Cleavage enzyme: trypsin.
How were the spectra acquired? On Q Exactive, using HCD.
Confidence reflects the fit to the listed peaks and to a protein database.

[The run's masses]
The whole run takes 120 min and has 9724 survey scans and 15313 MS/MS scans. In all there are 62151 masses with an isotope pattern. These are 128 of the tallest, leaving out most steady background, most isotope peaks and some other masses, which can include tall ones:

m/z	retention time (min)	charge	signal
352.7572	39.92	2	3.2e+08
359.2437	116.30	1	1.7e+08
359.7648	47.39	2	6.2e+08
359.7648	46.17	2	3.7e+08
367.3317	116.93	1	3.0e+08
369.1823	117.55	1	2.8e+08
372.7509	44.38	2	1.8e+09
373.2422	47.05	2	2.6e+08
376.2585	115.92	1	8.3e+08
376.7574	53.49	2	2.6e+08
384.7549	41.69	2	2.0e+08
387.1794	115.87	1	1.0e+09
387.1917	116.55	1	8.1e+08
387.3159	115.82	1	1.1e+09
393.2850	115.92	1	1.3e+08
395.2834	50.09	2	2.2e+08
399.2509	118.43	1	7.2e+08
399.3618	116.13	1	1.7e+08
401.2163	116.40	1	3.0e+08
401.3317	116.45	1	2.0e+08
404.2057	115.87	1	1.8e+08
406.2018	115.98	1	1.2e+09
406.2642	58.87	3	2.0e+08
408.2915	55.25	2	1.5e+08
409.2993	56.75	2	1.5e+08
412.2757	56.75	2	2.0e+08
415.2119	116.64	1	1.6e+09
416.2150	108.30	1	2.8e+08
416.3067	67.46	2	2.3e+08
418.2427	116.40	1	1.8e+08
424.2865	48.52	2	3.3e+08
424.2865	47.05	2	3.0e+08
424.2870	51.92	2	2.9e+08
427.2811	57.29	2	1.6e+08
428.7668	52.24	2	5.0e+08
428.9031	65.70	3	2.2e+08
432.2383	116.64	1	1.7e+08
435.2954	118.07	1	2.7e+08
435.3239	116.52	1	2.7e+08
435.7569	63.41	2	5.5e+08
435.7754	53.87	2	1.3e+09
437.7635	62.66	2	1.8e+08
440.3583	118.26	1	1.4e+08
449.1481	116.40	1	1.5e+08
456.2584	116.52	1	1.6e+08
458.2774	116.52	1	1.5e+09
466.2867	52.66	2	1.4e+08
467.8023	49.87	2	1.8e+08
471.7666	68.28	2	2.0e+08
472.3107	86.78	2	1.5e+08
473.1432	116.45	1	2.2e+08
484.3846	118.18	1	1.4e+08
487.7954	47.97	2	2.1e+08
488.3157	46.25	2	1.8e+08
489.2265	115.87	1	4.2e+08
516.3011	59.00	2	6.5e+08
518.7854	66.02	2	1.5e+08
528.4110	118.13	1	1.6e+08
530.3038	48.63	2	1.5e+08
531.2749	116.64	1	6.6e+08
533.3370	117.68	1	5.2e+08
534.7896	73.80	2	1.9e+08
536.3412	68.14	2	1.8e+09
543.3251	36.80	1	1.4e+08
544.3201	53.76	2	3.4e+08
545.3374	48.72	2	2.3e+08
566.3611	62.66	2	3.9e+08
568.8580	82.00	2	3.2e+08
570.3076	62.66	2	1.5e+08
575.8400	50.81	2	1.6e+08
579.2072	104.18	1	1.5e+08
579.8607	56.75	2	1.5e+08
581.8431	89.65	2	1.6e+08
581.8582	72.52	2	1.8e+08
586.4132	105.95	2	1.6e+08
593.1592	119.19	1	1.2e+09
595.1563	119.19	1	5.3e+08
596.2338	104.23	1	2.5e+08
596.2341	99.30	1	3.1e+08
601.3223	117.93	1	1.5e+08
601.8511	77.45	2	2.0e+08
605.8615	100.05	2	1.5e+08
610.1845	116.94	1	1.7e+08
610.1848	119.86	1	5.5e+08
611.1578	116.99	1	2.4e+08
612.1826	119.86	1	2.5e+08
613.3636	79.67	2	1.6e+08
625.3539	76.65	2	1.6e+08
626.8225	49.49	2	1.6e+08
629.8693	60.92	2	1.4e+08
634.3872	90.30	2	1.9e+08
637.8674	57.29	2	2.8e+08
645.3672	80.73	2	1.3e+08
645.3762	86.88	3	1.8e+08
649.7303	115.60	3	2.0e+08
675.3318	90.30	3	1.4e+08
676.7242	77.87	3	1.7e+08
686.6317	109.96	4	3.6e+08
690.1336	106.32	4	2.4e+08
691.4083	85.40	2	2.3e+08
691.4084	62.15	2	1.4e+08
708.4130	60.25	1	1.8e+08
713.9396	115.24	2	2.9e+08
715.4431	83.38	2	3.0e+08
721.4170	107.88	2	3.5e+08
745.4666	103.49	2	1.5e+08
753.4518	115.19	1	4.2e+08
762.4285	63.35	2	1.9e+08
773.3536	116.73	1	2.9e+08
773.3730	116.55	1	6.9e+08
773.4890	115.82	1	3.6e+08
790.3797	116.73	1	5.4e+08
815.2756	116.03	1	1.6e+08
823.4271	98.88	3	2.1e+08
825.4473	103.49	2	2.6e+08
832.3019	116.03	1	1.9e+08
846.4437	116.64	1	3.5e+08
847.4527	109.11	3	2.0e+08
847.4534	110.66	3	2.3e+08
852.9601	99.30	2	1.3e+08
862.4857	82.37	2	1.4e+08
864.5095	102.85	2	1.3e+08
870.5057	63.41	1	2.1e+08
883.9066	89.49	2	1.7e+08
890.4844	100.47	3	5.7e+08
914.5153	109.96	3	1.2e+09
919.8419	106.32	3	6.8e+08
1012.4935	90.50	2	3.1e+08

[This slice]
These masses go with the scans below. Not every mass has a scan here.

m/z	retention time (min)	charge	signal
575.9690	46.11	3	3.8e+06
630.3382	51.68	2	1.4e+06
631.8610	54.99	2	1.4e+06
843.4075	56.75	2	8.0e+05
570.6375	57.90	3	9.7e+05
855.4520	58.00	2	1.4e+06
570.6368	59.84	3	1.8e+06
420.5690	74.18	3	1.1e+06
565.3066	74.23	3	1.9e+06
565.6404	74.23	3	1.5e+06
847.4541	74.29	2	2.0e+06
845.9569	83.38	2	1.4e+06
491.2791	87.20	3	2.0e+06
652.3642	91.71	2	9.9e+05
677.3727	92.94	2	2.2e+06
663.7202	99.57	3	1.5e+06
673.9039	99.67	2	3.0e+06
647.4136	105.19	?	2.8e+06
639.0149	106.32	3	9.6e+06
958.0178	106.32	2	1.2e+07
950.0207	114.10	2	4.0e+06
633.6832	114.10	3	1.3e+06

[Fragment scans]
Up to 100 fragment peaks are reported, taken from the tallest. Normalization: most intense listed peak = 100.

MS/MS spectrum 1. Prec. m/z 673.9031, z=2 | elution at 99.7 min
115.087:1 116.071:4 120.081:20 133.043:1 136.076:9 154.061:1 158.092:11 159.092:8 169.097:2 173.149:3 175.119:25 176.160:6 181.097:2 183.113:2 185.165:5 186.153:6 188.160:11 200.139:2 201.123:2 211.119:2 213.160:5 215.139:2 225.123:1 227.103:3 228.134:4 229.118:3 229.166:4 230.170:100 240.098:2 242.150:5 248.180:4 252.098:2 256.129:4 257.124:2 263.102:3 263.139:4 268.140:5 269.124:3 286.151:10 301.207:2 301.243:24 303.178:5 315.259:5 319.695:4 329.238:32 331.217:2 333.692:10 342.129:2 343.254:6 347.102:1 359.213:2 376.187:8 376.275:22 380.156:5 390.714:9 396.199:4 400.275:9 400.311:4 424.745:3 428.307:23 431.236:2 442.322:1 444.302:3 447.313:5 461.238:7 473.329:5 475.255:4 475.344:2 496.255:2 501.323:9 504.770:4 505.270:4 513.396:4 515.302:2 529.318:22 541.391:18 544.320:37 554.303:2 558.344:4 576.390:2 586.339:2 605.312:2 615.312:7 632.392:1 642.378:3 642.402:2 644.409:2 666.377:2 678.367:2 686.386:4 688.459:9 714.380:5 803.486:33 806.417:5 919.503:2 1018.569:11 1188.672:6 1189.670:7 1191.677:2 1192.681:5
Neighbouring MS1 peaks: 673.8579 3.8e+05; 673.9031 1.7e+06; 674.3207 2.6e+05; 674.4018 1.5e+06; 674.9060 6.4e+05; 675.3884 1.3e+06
Top hit: (+229.16)-VVIFDLQQR
Confidence: confident, 99%
Annotation:
  120.081 Imm-F
  158.092 y1-NH3
  175.119 y1
  230.170 cleaved tag
  286.151 y2-NH3
  301.243 a1
  303.178 y2
  329.238 b1
  376.187 internal-IFD
  400.311 a2
  428.307 b2
  431.236 y3
  475.255 internal-VIFD
  513.396 a3
  541.391 b3
  544.320 y4
  688.459 b4
  803.486 b5
  806.417 y6
  919.503 y7
  1018.569 y8

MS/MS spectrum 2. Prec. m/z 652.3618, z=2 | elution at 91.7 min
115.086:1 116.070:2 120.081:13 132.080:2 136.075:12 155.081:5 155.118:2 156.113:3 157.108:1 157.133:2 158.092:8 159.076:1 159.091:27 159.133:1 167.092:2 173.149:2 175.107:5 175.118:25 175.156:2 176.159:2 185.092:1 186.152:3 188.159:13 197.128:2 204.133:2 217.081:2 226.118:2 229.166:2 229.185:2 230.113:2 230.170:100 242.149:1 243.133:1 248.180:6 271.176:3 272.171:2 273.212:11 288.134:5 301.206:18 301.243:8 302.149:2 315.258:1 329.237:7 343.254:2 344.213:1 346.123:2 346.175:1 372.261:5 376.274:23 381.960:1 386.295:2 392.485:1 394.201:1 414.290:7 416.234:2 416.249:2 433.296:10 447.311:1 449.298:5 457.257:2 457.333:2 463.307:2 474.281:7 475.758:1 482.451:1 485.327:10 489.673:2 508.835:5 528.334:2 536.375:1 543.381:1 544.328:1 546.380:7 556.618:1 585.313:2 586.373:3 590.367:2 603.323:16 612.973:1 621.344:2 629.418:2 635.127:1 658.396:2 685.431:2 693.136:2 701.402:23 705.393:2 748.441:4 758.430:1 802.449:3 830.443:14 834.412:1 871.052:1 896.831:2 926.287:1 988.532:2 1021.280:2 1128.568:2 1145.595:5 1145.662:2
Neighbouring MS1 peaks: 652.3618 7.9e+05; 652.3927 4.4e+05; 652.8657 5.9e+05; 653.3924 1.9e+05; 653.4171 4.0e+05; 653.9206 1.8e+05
Top hit: (+229.16)-ALATDEWLR
Confidence: confident, 99%
Annotation:
  157.108 y1-H2O
  158.092 y1-NH3
  159.091 Imm-W
  175.118 y1
  230.170 cleaved tag
  271.176 y2-NH3
  273.212 a1
  301.206 b1
  346.123 internal-TDE
  386.295 a2
  414.290 b2
  457.257 y3-NH3
  457.333 a3
  474.281 y3
  485.327 b3
  585.313 y4-H2O
  586.373 b4
  603.323 y4
  701.402 b5
  802.449 a6
  830.443 b6

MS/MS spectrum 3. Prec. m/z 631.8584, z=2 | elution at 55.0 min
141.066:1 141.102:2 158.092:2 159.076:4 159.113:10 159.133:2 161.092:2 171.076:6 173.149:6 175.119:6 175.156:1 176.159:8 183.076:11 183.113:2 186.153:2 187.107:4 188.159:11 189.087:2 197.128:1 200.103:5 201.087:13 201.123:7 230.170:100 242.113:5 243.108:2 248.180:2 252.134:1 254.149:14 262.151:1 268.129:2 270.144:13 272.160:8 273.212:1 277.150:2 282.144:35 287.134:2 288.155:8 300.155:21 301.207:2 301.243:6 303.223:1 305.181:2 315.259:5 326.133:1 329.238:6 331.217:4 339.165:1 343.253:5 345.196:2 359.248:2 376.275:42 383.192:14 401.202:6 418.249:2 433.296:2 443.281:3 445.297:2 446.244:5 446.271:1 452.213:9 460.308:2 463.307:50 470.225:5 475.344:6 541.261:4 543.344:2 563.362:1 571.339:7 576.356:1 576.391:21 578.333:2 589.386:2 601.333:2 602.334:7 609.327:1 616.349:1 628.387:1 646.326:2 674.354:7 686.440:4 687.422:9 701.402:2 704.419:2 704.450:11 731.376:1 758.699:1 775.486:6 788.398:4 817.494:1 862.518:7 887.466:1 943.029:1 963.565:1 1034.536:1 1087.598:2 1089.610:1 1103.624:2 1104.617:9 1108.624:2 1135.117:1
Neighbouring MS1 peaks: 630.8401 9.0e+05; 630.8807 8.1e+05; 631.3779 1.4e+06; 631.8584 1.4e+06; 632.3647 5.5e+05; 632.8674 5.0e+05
Top hit: (+42.01)-ASVTSAQISK(+229.16)
Confidence: probable, 90%
Annotation:
  141.066 internal-SA-H2O
  159.076 internal-SA
  159.113 internal-SV-CO
  161.092 internal-TS-CO
  171.076 internal-TS-H2O
  183.076 b2-H2O
  183.113 internal-VT-H2O
  187.107 internal-SV
  189.087 internal-TS
  200.103 internal-AQ
  201.087 b2
  201.123 internal-VT
  230.170 cleaved tag
  270.144 internal-SVT-H2O
  272.160 a3
  282.144 b3-H2O
  287.134 internal-SAQ
  288.155 internal-SVT
  300.155 b3
  359.248 y1-NH3
  376.275 y1
  383.192 b4-H2O
  401.202 b4
  445.297 y2-H2O
  463.307 y2
  470.225 b5-H2O
  541.261 b6-H2O
  576.391 y3
  686.440 y4-H2O
  687.422 y4-NH3
  704.450 y4
  775.486 y5
  862.518 y6
  963.565 y7

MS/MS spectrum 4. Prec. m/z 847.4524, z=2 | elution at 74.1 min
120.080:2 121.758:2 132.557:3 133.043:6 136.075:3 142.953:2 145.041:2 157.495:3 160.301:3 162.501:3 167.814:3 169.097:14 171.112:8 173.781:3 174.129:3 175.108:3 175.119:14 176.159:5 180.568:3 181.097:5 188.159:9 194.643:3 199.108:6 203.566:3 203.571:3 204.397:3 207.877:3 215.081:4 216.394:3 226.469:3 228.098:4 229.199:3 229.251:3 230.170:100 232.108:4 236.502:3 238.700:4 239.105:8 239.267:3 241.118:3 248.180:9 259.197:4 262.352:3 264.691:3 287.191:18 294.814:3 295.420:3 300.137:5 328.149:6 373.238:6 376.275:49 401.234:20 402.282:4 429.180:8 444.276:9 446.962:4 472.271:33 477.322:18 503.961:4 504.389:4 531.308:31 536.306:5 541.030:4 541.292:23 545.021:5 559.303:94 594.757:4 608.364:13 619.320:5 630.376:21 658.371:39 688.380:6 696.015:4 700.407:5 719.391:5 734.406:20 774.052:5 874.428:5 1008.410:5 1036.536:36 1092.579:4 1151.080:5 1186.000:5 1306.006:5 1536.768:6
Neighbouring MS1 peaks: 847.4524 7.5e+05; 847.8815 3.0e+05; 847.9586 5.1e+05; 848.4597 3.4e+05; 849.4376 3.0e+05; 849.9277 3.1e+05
Top hit: (+229.16)-GNASVPAMEMTK(+229.16)
Confidence: confident, 99%
Annotation:
  169.097 internal-PA
  230.170 cleaved tag
  259.197 a1
  287.191 b1
  300.137 internal-PAM
  373.238 a2
  376.275 y1
  401.234 b2
  429.180 internal-PAME
  444.276 a3
  472.271 b3
  477.322 y2
  531.308 a4
  541.292 b4-H2O
  559.303 b4
  608.364 y3
  630.376 a5
  658.371 b5
  719.391 y4-H2O
  1036.536 y7

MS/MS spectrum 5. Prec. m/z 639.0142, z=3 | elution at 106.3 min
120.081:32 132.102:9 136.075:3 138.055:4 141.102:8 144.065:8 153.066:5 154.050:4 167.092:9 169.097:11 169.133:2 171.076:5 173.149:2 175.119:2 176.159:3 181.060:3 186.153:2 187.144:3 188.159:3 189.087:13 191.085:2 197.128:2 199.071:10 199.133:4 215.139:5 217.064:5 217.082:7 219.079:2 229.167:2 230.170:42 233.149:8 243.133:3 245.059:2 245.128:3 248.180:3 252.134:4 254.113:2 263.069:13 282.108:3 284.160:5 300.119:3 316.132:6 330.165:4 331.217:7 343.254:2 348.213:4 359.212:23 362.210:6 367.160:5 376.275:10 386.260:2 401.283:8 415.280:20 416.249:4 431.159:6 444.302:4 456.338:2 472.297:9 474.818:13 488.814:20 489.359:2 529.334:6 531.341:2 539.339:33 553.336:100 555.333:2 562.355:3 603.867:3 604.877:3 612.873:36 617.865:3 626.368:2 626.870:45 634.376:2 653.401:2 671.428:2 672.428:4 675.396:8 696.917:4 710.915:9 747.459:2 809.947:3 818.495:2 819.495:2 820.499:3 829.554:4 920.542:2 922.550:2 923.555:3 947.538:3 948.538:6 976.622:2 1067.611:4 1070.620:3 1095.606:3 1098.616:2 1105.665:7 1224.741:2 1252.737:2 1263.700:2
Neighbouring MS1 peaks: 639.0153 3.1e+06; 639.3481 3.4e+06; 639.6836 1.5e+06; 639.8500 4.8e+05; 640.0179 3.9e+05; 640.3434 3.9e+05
Top hit: (+229.16)-EIK(+229.16)FEFPAM(+15.99)DTL
Confidence: confident, 99%
Annotation:
  120.081 Imm-F
  132.102 y1
  141.102 internal-PA-CO
  169.097 internal-PA
  189.087 internal-DT-CO
  191.085 internal-AM(+15.99)-CO
  199.071 internal-DT-H2O
  215.139 y2-H2O
  217.082 internal-DT
  219.079 internal-AM(+15.99)
  230.170 cleaved tag
  233.149 y2
  245.128 internal-FP
  263.069 internal-M(+15.99)D
  316.132 internal-PAM(+15.99)
  330.165 y3-H2O
  331.217 a1
  359.212 b1
  415.280 b3++
  431.159 internal-PAM(+15.99)D
  444.302 a2
  472.297 b2
  488.814 b4++
  553.336 b5++
  617.865 b6-H2O++
  626.870 b6++
  634.376 internal-K(+229.16)FE
  675.396 b7++
  710.915 b8++
  747.459 internal-IK(+229.16)FE
  829.554 b3
  976.622 b4
  1105.665 b5
  1224.741 a6
  1252.737 b6

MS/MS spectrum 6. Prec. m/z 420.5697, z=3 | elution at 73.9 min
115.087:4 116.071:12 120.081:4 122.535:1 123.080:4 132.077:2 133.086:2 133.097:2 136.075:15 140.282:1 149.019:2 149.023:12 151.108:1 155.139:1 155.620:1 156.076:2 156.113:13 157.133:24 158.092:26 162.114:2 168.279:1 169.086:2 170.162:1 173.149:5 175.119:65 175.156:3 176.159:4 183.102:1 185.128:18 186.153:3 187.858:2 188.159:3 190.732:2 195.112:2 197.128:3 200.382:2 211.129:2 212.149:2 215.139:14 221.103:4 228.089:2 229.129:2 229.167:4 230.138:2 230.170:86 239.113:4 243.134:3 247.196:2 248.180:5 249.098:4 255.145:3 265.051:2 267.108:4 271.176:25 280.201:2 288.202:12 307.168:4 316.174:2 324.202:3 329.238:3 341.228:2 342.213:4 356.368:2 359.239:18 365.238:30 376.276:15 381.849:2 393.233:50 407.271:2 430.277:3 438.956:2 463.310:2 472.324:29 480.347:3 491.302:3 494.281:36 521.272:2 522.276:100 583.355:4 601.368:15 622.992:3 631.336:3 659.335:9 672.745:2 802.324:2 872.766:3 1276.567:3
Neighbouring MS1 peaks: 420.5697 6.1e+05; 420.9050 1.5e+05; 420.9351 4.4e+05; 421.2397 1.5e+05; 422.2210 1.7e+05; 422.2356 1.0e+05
Top hit: (+229.16)-YEHELALR
Confidence: confident, 98%
Annotation:
  136.075 Imm-Y
  157.133 internal-LA-CO
  158.092 y1-NH3
  175.119 y1
  185.128 internal-LA
  215.139 internal-EL-CO
  230.170 cleaved tag
  239.113 internal-EH-CO
  243.134 internal-EL
  249.098 internal-EH-H2O
  267.108 internal-EH
  271.176 y2-NH3
  288.202 y2
  341.228 y3-H2O
  342.213 y3-NH3
  359.239 y3
  365.238 a1
  393.233 b1
  472.324 y4
  494.281 a2
  522.276 b2
  583.355 y5-H2O
  601.368 y5
  631.336 a3
  659.335 b3

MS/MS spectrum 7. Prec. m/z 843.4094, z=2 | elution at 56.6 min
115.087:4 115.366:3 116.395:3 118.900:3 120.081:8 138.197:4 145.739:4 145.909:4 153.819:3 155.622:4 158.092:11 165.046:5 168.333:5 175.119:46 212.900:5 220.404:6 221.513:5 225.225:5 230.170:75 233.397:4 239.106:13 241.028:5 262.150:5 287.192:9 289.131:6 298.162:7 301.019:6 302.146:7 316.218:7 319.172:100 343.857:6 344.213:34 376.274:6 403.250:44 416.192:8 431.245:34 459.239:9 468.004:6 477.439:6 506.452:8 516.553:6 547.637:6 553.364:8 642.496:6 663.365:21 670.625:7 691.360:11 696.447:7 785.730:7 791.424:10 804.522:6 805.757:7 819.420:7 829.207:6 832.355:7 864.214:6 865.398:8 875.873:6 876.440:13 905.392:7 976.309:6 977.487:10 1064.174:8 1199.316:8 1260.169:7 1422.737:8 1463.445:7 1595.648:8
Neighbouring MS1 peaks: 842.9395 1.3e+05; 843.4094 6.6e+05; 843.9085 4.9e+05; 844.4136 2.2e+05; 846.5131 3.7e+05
Top hit: (+229.16)-GGSPYGAGTFAGDGSR
Confidence: confident, 99%
Annotation:
  120.081 Imm-F
  158.092 y1-NH3
  175.119 y1
  230.170 cleaved tag
  262.150 y2
  287.192 b1
  302.146 y3-NH3
  316.218 a2
  319.172 y3
  344.213 b2
  403.250 a3
  416.192 y4-H2O
  431.245 b3
  663.365 a5
  691.360 b5
  791.424 a7
  819.420 b7
  876.440 b8
  977.487 b9

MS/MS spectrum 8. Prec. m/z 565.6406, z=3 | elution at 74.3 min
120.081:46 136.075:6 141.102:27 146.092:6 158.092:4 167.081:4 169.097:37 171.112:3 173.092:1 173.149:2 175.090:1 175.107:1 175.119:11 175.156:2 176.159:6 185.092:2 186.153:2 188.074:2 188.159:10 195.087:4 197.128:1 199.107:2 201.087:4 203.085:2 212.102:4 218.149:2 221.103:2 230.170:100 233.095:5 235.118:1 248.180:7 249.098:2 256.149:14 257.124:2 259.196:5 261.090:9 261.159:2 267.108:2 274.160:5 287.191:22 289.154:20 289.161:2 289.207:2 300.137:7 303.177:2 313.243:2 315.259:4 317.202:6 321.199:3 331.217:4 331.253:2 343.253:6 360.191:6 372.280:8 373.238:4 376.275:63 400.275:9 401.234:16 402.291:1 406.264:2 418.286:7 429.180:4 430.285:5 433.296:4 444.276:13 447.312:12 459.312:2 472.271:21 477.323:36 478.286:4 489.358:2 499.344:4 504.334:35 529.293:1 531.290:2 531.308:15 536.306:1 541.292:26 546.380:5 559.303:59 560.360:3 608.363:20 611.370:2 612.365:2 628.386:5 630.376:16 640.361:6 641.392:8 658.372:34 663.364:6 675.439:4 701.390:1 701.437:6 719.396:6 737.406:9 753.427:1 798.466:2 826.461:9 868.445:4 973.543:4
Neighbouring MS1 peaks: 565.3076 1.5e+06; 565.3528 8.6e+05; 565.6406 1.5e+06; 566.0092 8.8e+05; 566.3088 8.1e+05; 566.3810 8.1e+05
Top hit: (+229.16)-GNASVPAMEMTK(+229.16) with an M+1 precursor
Confidence: confident, 99%
Annotation:
  230.170 cleaved tag
  259.196 a1
  287.191 b1
  300.137 internal-PAM
  373.238 a2
  376.275 y1
  401.234 b2
  429.180 internal-PAME
  444.276 a3
  459.312 y2-H2O
  472.271 b3
  477.323 y2
  531.308 a4
  541.292 b4-H2O
  559.303 b4
  608.363 y3
  630.376 a5
  640.361 b5-H2O
  658.372 b5
  719.396 y4-H2O
  737.406 y4
  798.466 a7
  826.461 b7
  868.445 y5

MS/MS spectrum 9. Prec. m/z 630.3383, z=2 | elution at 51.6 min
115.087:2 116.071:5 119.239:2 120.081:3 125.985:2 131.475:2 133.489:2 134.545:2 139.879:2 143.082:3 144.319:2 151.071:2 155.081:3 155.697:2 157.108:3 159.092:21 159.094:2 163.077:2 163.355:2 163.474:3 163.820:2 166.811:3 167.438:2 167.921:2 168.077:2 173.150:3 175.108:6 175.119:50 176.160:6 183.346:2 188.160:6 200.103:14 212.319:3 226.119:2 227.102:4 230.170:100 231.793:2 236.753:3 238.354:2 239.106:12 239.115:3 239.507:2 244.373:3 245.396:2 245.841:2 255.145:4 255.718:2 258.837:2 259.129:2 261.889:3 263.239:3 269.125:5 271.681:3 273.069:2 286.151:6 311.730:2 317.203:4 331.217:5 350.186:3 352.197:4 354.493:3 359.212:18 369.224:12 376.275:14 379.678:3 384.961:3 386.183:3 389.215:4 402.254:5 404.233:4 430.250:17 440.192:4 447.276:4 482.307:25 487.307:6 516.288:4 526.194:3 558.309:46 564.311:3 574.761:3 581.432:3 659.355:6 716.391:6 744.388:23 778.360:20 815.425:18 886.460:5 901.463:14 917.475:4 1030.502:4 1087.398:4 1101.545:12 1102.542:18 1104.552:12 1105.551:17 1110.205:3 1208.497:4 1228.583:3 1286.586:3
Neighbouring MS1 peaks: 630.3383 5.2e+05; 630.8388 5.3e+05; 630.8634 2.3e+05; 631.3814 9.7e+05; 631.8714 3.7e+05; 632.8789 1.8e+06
Top hit: (+229.16)-EAQWAAAQR
Confidence: confident, 98%
Annotation:
  157.108 y1-H2O
  159.092 Imm-W
  175.119 y1
  230.170 cleaved tag
  286.151 y2-NH3
  331.217 a1
  359.212 b1
  386.183 internal-AQW
  402.254 a2
  430.250 b2
  516.288 y5
  558.309 b3
  716.391 a4
  744.388 b4
  815.425 b5
  886.460 b6
  901.463 y8

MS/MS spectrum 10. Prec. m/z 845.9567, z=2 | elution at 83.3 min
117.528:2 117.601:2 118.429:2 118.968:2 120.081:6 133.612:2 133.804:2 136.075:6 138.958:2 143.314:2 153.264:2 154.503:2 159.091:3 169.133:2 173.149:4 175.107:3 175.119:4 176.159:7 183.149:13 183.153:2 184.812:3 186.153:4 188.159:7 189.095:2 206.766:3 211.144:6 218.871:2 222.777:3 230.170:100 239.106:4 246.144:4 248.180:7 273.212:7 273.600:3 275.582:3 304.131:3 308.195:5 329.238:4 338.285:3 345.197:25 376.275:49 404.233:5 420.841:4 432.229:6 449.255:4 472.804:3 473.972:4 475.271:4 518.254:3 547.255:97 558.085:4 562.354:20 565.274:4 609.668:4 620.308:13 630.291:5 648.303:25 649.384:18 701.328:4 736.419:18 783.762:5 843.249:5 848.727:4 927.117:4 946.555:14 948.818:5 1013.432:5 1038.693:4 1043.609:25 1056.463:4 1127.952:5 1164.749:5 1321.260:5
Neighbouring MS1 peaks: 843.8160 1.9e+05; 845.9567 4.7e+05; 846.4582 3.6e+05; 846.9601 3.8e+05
Top hit: (+229.16)-DSDTPPLSSWK(+229.16)
Confidence: confident, 99%
Annotation:
  159.091 Imm-W
  183.149 internal-PL-CO
  211.144 internal-PL
  230.170 cleaved tag
  308.195 internal-PPL
  345.197 b1
  376.275 y1
  404.233 a2
  432.229 b2
  547.255 b3
  562.354 y2
  620.308 a4
  630.291 b4-H2O
  648.303 b4
  649.384 y3
  736.419 y4
  946.555 y6
  1043.609 y7

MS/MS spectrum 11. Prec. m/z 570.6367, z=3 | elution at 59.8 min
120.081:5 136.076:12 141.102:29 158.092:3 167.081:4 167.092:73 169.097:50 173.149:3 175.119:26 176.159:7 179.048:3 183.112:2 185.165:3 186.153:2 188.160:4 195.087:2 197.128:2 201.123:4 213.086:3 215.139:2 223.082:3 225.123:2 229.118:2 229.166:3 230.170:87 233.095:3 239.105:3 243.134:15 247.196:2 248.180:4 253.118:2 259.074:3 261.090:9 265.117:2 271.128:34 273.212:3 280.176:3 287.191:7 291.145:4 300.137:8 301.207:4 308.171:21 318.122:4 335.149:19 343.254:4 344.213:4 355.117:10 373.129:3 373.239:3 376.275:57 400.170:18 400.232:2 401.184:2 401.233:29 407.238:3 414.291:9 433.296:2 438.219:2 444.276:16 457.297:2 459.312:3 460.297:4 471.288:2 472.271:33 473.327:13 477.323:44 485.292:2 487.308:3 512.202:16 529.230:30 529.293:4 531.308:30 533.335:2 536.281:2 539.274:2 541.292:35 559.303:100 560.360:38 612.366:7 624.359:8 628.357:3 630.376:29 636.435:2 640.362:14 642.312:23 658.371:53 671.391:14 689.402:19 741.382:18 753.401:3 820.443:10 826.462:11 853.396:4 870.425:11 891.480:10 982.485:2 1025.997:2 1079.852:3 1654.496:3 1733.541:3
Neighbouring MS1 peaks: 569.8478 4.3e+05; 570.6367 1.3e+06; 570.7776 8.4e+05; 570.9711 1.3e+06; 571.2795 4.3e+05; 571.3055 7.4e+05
Against scan 4, the neutral mass is about 16.00 Da heavier. Shared peaks include that scan's b1, b2, b3, b4, b5, y1 and y2. Moved by the same mass: scan 4's y3 to 624.359.
Top hit: (+229.16)-GNASVPAMEM(+15.99)TK(+229.16)
Confidence: confident, 99%
Annotation:
  230.170 cleaved tag
  287.191 b1
  300.137 internal-PAM
  373.239 a2
  376.275 y1
  401.233 b2
  444.276 a3
  459.312 y2-H2O
  460.297 y2-NH3
  472.271 b3
  477.323 y2
  531.308 a4
  541.292 b4-H2O
  559.303 b4
  560.360 y3-CH4SO
  624.359 y3
  630.376 a5
  640.362 b5-H2O
  658.371 b5
  689.402 y4-CH4SO
  753.401 y4
  820.443 y5-CH4SO
  826.462 b7
  891.480 y6-CH4SO

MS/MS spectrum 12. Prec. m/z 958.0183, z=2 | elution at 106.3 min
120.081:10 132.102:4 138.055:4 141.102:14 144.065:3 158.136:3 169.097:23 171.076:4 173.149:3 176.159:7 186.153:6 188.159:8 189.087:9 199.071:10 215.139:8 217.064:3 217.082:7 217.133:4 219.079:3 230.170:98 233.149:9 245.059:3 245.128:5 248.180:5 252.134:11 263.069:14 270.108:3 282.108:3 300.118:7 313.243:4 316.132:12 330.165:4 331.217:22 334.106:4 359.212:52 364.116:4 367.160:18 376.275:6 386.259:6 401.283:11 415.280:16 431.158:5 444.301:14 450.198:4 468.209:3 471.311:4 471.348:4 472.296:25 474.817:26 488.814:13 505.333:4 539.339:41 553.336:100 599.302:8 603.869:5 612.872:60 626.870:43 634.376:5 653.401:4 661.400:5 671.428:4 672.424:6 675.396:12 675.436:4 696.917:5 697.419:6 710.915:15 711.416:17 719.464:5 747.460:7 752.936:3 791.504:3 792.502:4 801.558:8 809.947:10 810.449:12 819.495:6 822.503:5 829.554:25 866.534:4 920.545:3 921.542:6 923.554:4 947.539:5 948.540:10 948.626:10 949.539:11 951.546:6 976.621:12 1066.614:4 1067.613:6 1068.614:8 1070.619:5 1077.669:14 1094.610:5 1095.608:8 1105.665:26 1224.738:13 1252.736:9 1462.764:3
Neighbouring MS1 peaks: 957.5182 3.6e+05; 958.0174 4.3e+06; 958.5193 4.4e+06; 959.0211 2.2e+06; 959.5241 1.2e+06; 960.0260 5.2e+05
The same neutral mass as scan 5, in a different charge state and at about the same time. Shared peaks include scan 5's b4, b5, b6, b6++, b7++, b8++, y1 and y2.
Top hit: (+229.16)-EIK(+229.16)FEFPAM(+15.99)DTL
Confidence: confident, 99%
Annotation:
  120.081 Imm-F
  132.102 y1
  215.139 y2-H2O
  230.170 cleaved tag
  233.149 y2
  316.132 internal-PAM(+15.99)
  330.165 y3-H2O
  331.217 a1
  334.106 internal-AM(+15.99)D
  359.212 b1
  364.116 internal-M(+15.99)DT
  431.158 internal-PAM(+15.99)D
  444.301 a2
  472.296 b2
  599.302 y6-CH4SO
  626.870 b6++
  634.376 internal-K(+229.16)FE
  675.396 b7++
  710.915 b8++
  711.416 b8++ isotope
  747.460 internal-IK(+229.16)FE
  801.558 a3
  829.554 b3
  948.626 a4
  976.621 b4
  1077.669 a5
  1105.665 b5
  1224.738 a6
  1252.736 b6

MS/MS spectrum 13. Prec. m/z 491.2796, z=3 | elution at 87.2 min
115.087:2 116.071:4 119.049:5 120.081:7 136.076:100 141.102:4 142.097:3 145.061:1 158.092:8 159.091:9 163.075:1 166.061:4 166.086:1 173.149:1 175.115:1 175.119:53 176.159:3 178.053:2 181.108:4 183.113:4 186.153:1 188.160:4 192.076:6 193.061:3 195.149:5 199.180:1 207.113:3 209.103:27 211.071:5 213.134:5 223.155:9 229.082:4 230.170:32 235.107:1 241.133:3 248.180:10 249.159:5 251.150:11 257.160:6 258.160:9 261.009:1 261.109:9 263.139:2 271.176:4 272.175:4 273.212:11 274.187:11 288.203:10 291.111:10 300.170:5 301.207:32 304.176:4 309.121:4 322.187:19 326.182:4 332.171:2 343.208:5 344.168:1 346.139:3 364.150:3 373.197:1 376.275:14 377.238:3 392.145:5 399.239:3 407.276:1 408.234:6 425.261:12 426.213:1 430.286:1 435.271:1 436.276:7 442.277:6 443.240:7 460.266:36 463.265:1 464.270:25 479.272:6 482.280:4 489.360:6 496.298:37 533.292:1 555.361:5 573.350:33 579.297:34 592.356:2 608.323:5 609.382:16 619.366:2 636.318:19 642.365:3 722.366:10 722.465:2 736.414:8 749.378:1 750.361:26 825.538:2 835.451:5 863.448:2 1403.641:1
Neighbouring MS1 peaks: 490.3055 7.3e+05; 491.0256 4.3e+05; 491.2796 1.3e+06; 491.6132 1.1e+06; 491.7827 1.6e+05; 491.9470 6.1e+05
Top hit: (+229.16)-AYN(+0.98)GNLIAHLR
Confidence: confident, 99%
Annotation:
  136.076 Imm-Y
  158.092 y1-NH3
  175.119 y1
  181.108 internal-AH-CO
  209.103 internal-AH
  213.134 y3++
  223.155 internal-HL-CO
  230.170 cleaved tag
  251.150 internal-HL
  271.176 y2-NH3
  273.212 a1
  288.203 y2
  301.207 b1
  322.187 internal-IAH
  408.234 y3-NH3
  425.261 y3
  435.271 internal-LIAH
  436.276 a2
  464.270 b2
  479.272 y4-NH3
  496.298 y4
  579.297 b3
  592.356 y5-NH3
  608.323 a4
  609.382 y5
  636.318 b4
  722.366 a5
  722.465 y6
  736.414 p++
  750.361 b5
  835.451 a6
  863.448 b6

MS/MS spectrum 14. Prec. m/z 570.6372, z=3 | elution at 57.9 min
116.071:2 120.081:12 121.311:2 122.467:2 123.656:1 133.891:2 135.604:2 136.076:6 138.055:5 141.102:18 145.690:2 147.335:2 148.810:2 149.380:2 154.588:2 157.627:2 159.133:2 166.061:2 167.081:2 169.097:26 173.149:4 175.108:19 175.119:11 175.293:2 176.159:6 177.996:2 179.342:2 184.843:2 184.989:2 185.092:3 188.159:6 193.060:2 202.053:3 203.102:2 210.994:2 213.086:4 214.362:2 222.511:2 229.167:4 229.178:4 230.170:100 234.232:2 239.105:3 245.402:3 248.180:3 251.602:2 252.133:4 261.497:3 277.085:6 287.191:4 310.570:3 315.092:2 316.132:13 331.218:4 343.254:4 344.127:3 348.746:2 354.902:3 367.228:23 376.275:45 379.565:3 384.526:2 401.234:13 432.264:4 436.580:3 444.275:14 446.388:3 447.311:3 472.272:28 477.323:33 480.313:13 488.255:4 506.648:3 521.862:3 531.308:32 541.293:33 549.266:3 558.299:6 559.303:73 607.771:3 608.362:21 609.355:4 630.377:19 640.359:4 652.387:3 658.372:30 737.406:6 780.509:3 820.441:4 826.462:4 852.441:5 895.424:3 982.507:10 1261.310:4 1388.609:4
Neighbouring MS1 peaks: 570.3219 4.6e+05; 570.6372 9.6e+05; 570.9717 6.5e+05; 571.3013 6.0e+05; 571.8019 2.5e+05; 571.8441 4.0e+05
Same precursor as scan 11, but 2 min earlier. A modification may sit on another residue here, which would move the fragments between the two sites. Recurring here: scan 11's b1, b2, b3, b4, b5, b7, y1 and y2.
Top hit: (+229.16)-GNASVPAM(+15.99)EMTK(+229.16)
Confidence: confident, 99%
Annotation:
  230.170 cleaved tag
  287.191 b1
  316.132 internal-PAM(+15.99)
  376.275 y1
  401.234 b2
  444.275 a3
  472.272 b3
  477.323 y2
  531.308 a4
  541.293 b4-H2O
  559.303 b4
  608.362 y3
  630.377 a5
  640.359 b5-H2O
  658.372 b5
  737.406 y4
  820.441 y5-CH4SO
  826.462 b7

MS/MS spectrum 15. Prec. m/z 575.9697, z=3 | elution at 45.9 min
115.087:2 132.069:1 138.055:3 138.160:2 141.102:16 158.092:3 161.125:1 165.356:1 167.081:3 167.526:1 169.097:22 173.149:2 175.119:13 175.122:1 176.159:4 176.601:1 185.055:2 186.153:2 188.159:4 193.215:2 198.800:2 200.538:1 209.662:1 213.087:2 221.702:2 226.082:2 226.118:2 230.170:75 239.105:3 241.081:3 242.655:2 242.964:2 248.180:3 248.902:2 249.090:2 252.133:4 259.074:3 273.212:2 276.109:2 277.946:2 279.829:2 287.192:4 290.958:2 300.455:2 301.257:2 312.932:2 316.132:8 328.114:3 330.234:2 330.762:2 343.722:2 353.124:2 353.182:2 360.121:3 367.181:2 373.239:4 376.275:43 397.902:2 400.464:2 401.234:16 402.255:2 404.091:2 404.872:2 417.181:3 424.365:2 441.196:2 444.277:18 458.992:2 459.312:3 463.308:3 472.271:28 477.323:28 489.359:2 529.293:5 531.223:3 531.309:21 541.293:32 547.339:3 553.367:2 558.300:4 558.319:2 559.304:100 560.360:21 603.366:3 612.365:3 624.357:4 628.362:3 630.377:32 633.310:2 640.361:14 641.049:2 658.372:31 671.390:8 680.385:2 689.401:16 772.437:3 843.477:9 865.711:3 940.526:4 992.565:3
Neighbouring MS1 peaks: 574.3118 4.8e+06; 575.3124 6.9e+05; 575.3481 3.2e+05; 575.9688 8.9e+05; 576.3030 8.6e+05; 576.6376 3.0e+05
Compared with scan 14, the neutral mass is about 16.00 Da heavier. Recurring here: that scan's b1, b2, b3, b4, b5, y1 and y2. Moved by the same mass: scan 14's y3 to 624.357.
Top hit: (+229.16)-GNASVPAM(+15.99)EM(+15.99)TK(+229.16)
Confidence: confident, 98%
Annotation:
  141.102 internal-PA-CO
  169.097 internal-PA
  230.170 cleaved tag
  249.090 internal-M(+15.99)T
  287.192 b1
  316.132 internal-PAM(+15.99)
  373.239 a2
  376.275 y1
  401.234 b2
  444.277 a3
  459.312 y2-H2O
  472.271 b3
  477.323 y2
  531.309 a4
  541.293 b4-H2O
  559.304 b4
  560.360 y3-CH4SO
  624.357 y3
  630.377 a5
  640.361 b5-H2O
  658.372 b5
  689.401 y4-CH4SO

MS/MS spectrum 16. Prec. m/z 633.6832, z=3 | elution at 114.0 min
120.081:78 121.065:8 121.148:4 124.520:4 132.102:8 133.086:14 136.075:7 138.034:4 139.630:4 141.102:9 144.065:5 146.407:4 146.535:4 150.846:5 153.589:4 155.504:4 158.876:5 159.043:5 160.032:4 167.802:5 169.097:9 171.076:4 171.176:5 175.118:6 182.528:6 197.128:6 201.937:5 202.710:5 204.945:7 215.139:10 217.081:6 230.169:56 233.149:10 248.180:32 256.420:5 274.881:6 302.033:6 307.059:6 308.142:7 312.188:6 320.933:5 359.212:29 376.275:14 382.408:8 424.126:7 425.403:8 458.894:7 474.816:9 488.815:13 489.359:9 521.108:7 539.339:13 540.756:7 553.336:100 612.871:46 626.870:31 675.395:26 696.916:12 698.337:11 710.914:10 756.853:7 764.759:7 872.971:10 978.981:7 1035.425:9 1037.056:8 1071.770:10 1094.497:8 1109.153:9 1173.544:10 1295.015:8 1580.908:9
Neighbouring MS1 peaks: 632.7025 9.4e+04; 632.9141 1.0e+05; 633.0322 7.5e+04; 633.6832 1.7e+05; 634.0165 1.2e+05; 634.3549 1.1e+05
Compared with scan 5, the neutral mass is about 15.99 Da lighter. Shared peaks include scan 5's b1, b4++, b5++, b6++, b7++, b8++, y1 and y2.
Top hit: (+229.16)-EIK(+229.16)FEFPAMDTL
Confidence: confident, 99%
Annotation:
  120.081 Imm-F
  132.102 y1
  215.139 y2-H2O
  230.169 cleaved tag
  233.149 y2
  359.212 b1
  488.815 b4++
  553.336 b5++
  626.870 b6++
  675.395 b7++
  710.914 b8++

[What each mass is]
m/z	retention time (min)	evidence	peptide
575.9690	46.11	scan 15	(+229.16)-GNASVPAM(+15.99)EM(+15.99)TK(+229.16)
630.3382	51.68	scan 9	(+229.16)-EAQWAAAQR
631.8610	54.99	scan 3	(+42.01)-ASVTSAQISK(+229.16)
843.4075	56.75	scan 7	(+229.16)-GGSPYGAGTFAGDGSR
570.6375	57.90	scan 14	(+229.16)-GNASVPAM(+15.99)EMTK(+229.16)
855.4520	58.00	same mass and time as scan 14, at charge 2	(+229.16)-GNASVPAM(+15.99)EMTK(+229.16)
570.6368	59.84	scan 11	(+229.16)-GNASVPAMEM(+15.99)TK(+229.16)
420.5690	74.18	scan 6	(+229.16)-YEHELALR
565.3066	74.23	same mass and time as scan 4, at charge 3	(+229.16)-GNASVPAMEMTK(+229.16)
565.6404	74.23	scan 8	(+229.16)-GNASVPAMEMTK(+229.16) with an M+1 precursor
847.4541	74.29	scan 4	(+229.16)-GNASVPAMEMTK(+229.16)
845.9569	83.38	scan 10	(+229.16)-DSDTPPLSSWK(+229.16)
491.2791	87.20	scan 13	(+229.16)-AYN(+0.98)GNLIAHLR
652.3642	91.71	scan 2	(+229.16)-ALATDEWLR
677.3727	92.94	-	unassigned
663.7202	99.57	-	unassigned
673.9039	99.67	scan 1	(+229.16)-VVIFDLQQR
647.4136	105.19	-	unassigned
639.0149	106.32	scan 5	(+229.16)-EIK(+229.16)FEFPAM(+15.99)DTL
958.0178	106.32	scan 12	(+229.16)-EIK(+229.16)FEFPAM(+15.99)DTL
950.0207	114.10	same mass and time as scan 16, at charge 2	(+229.16)-EIK(+229.16)FEFPAMDTL
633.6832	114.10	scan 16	(+229.16)-EIK(+229.16)FEFPAMDTL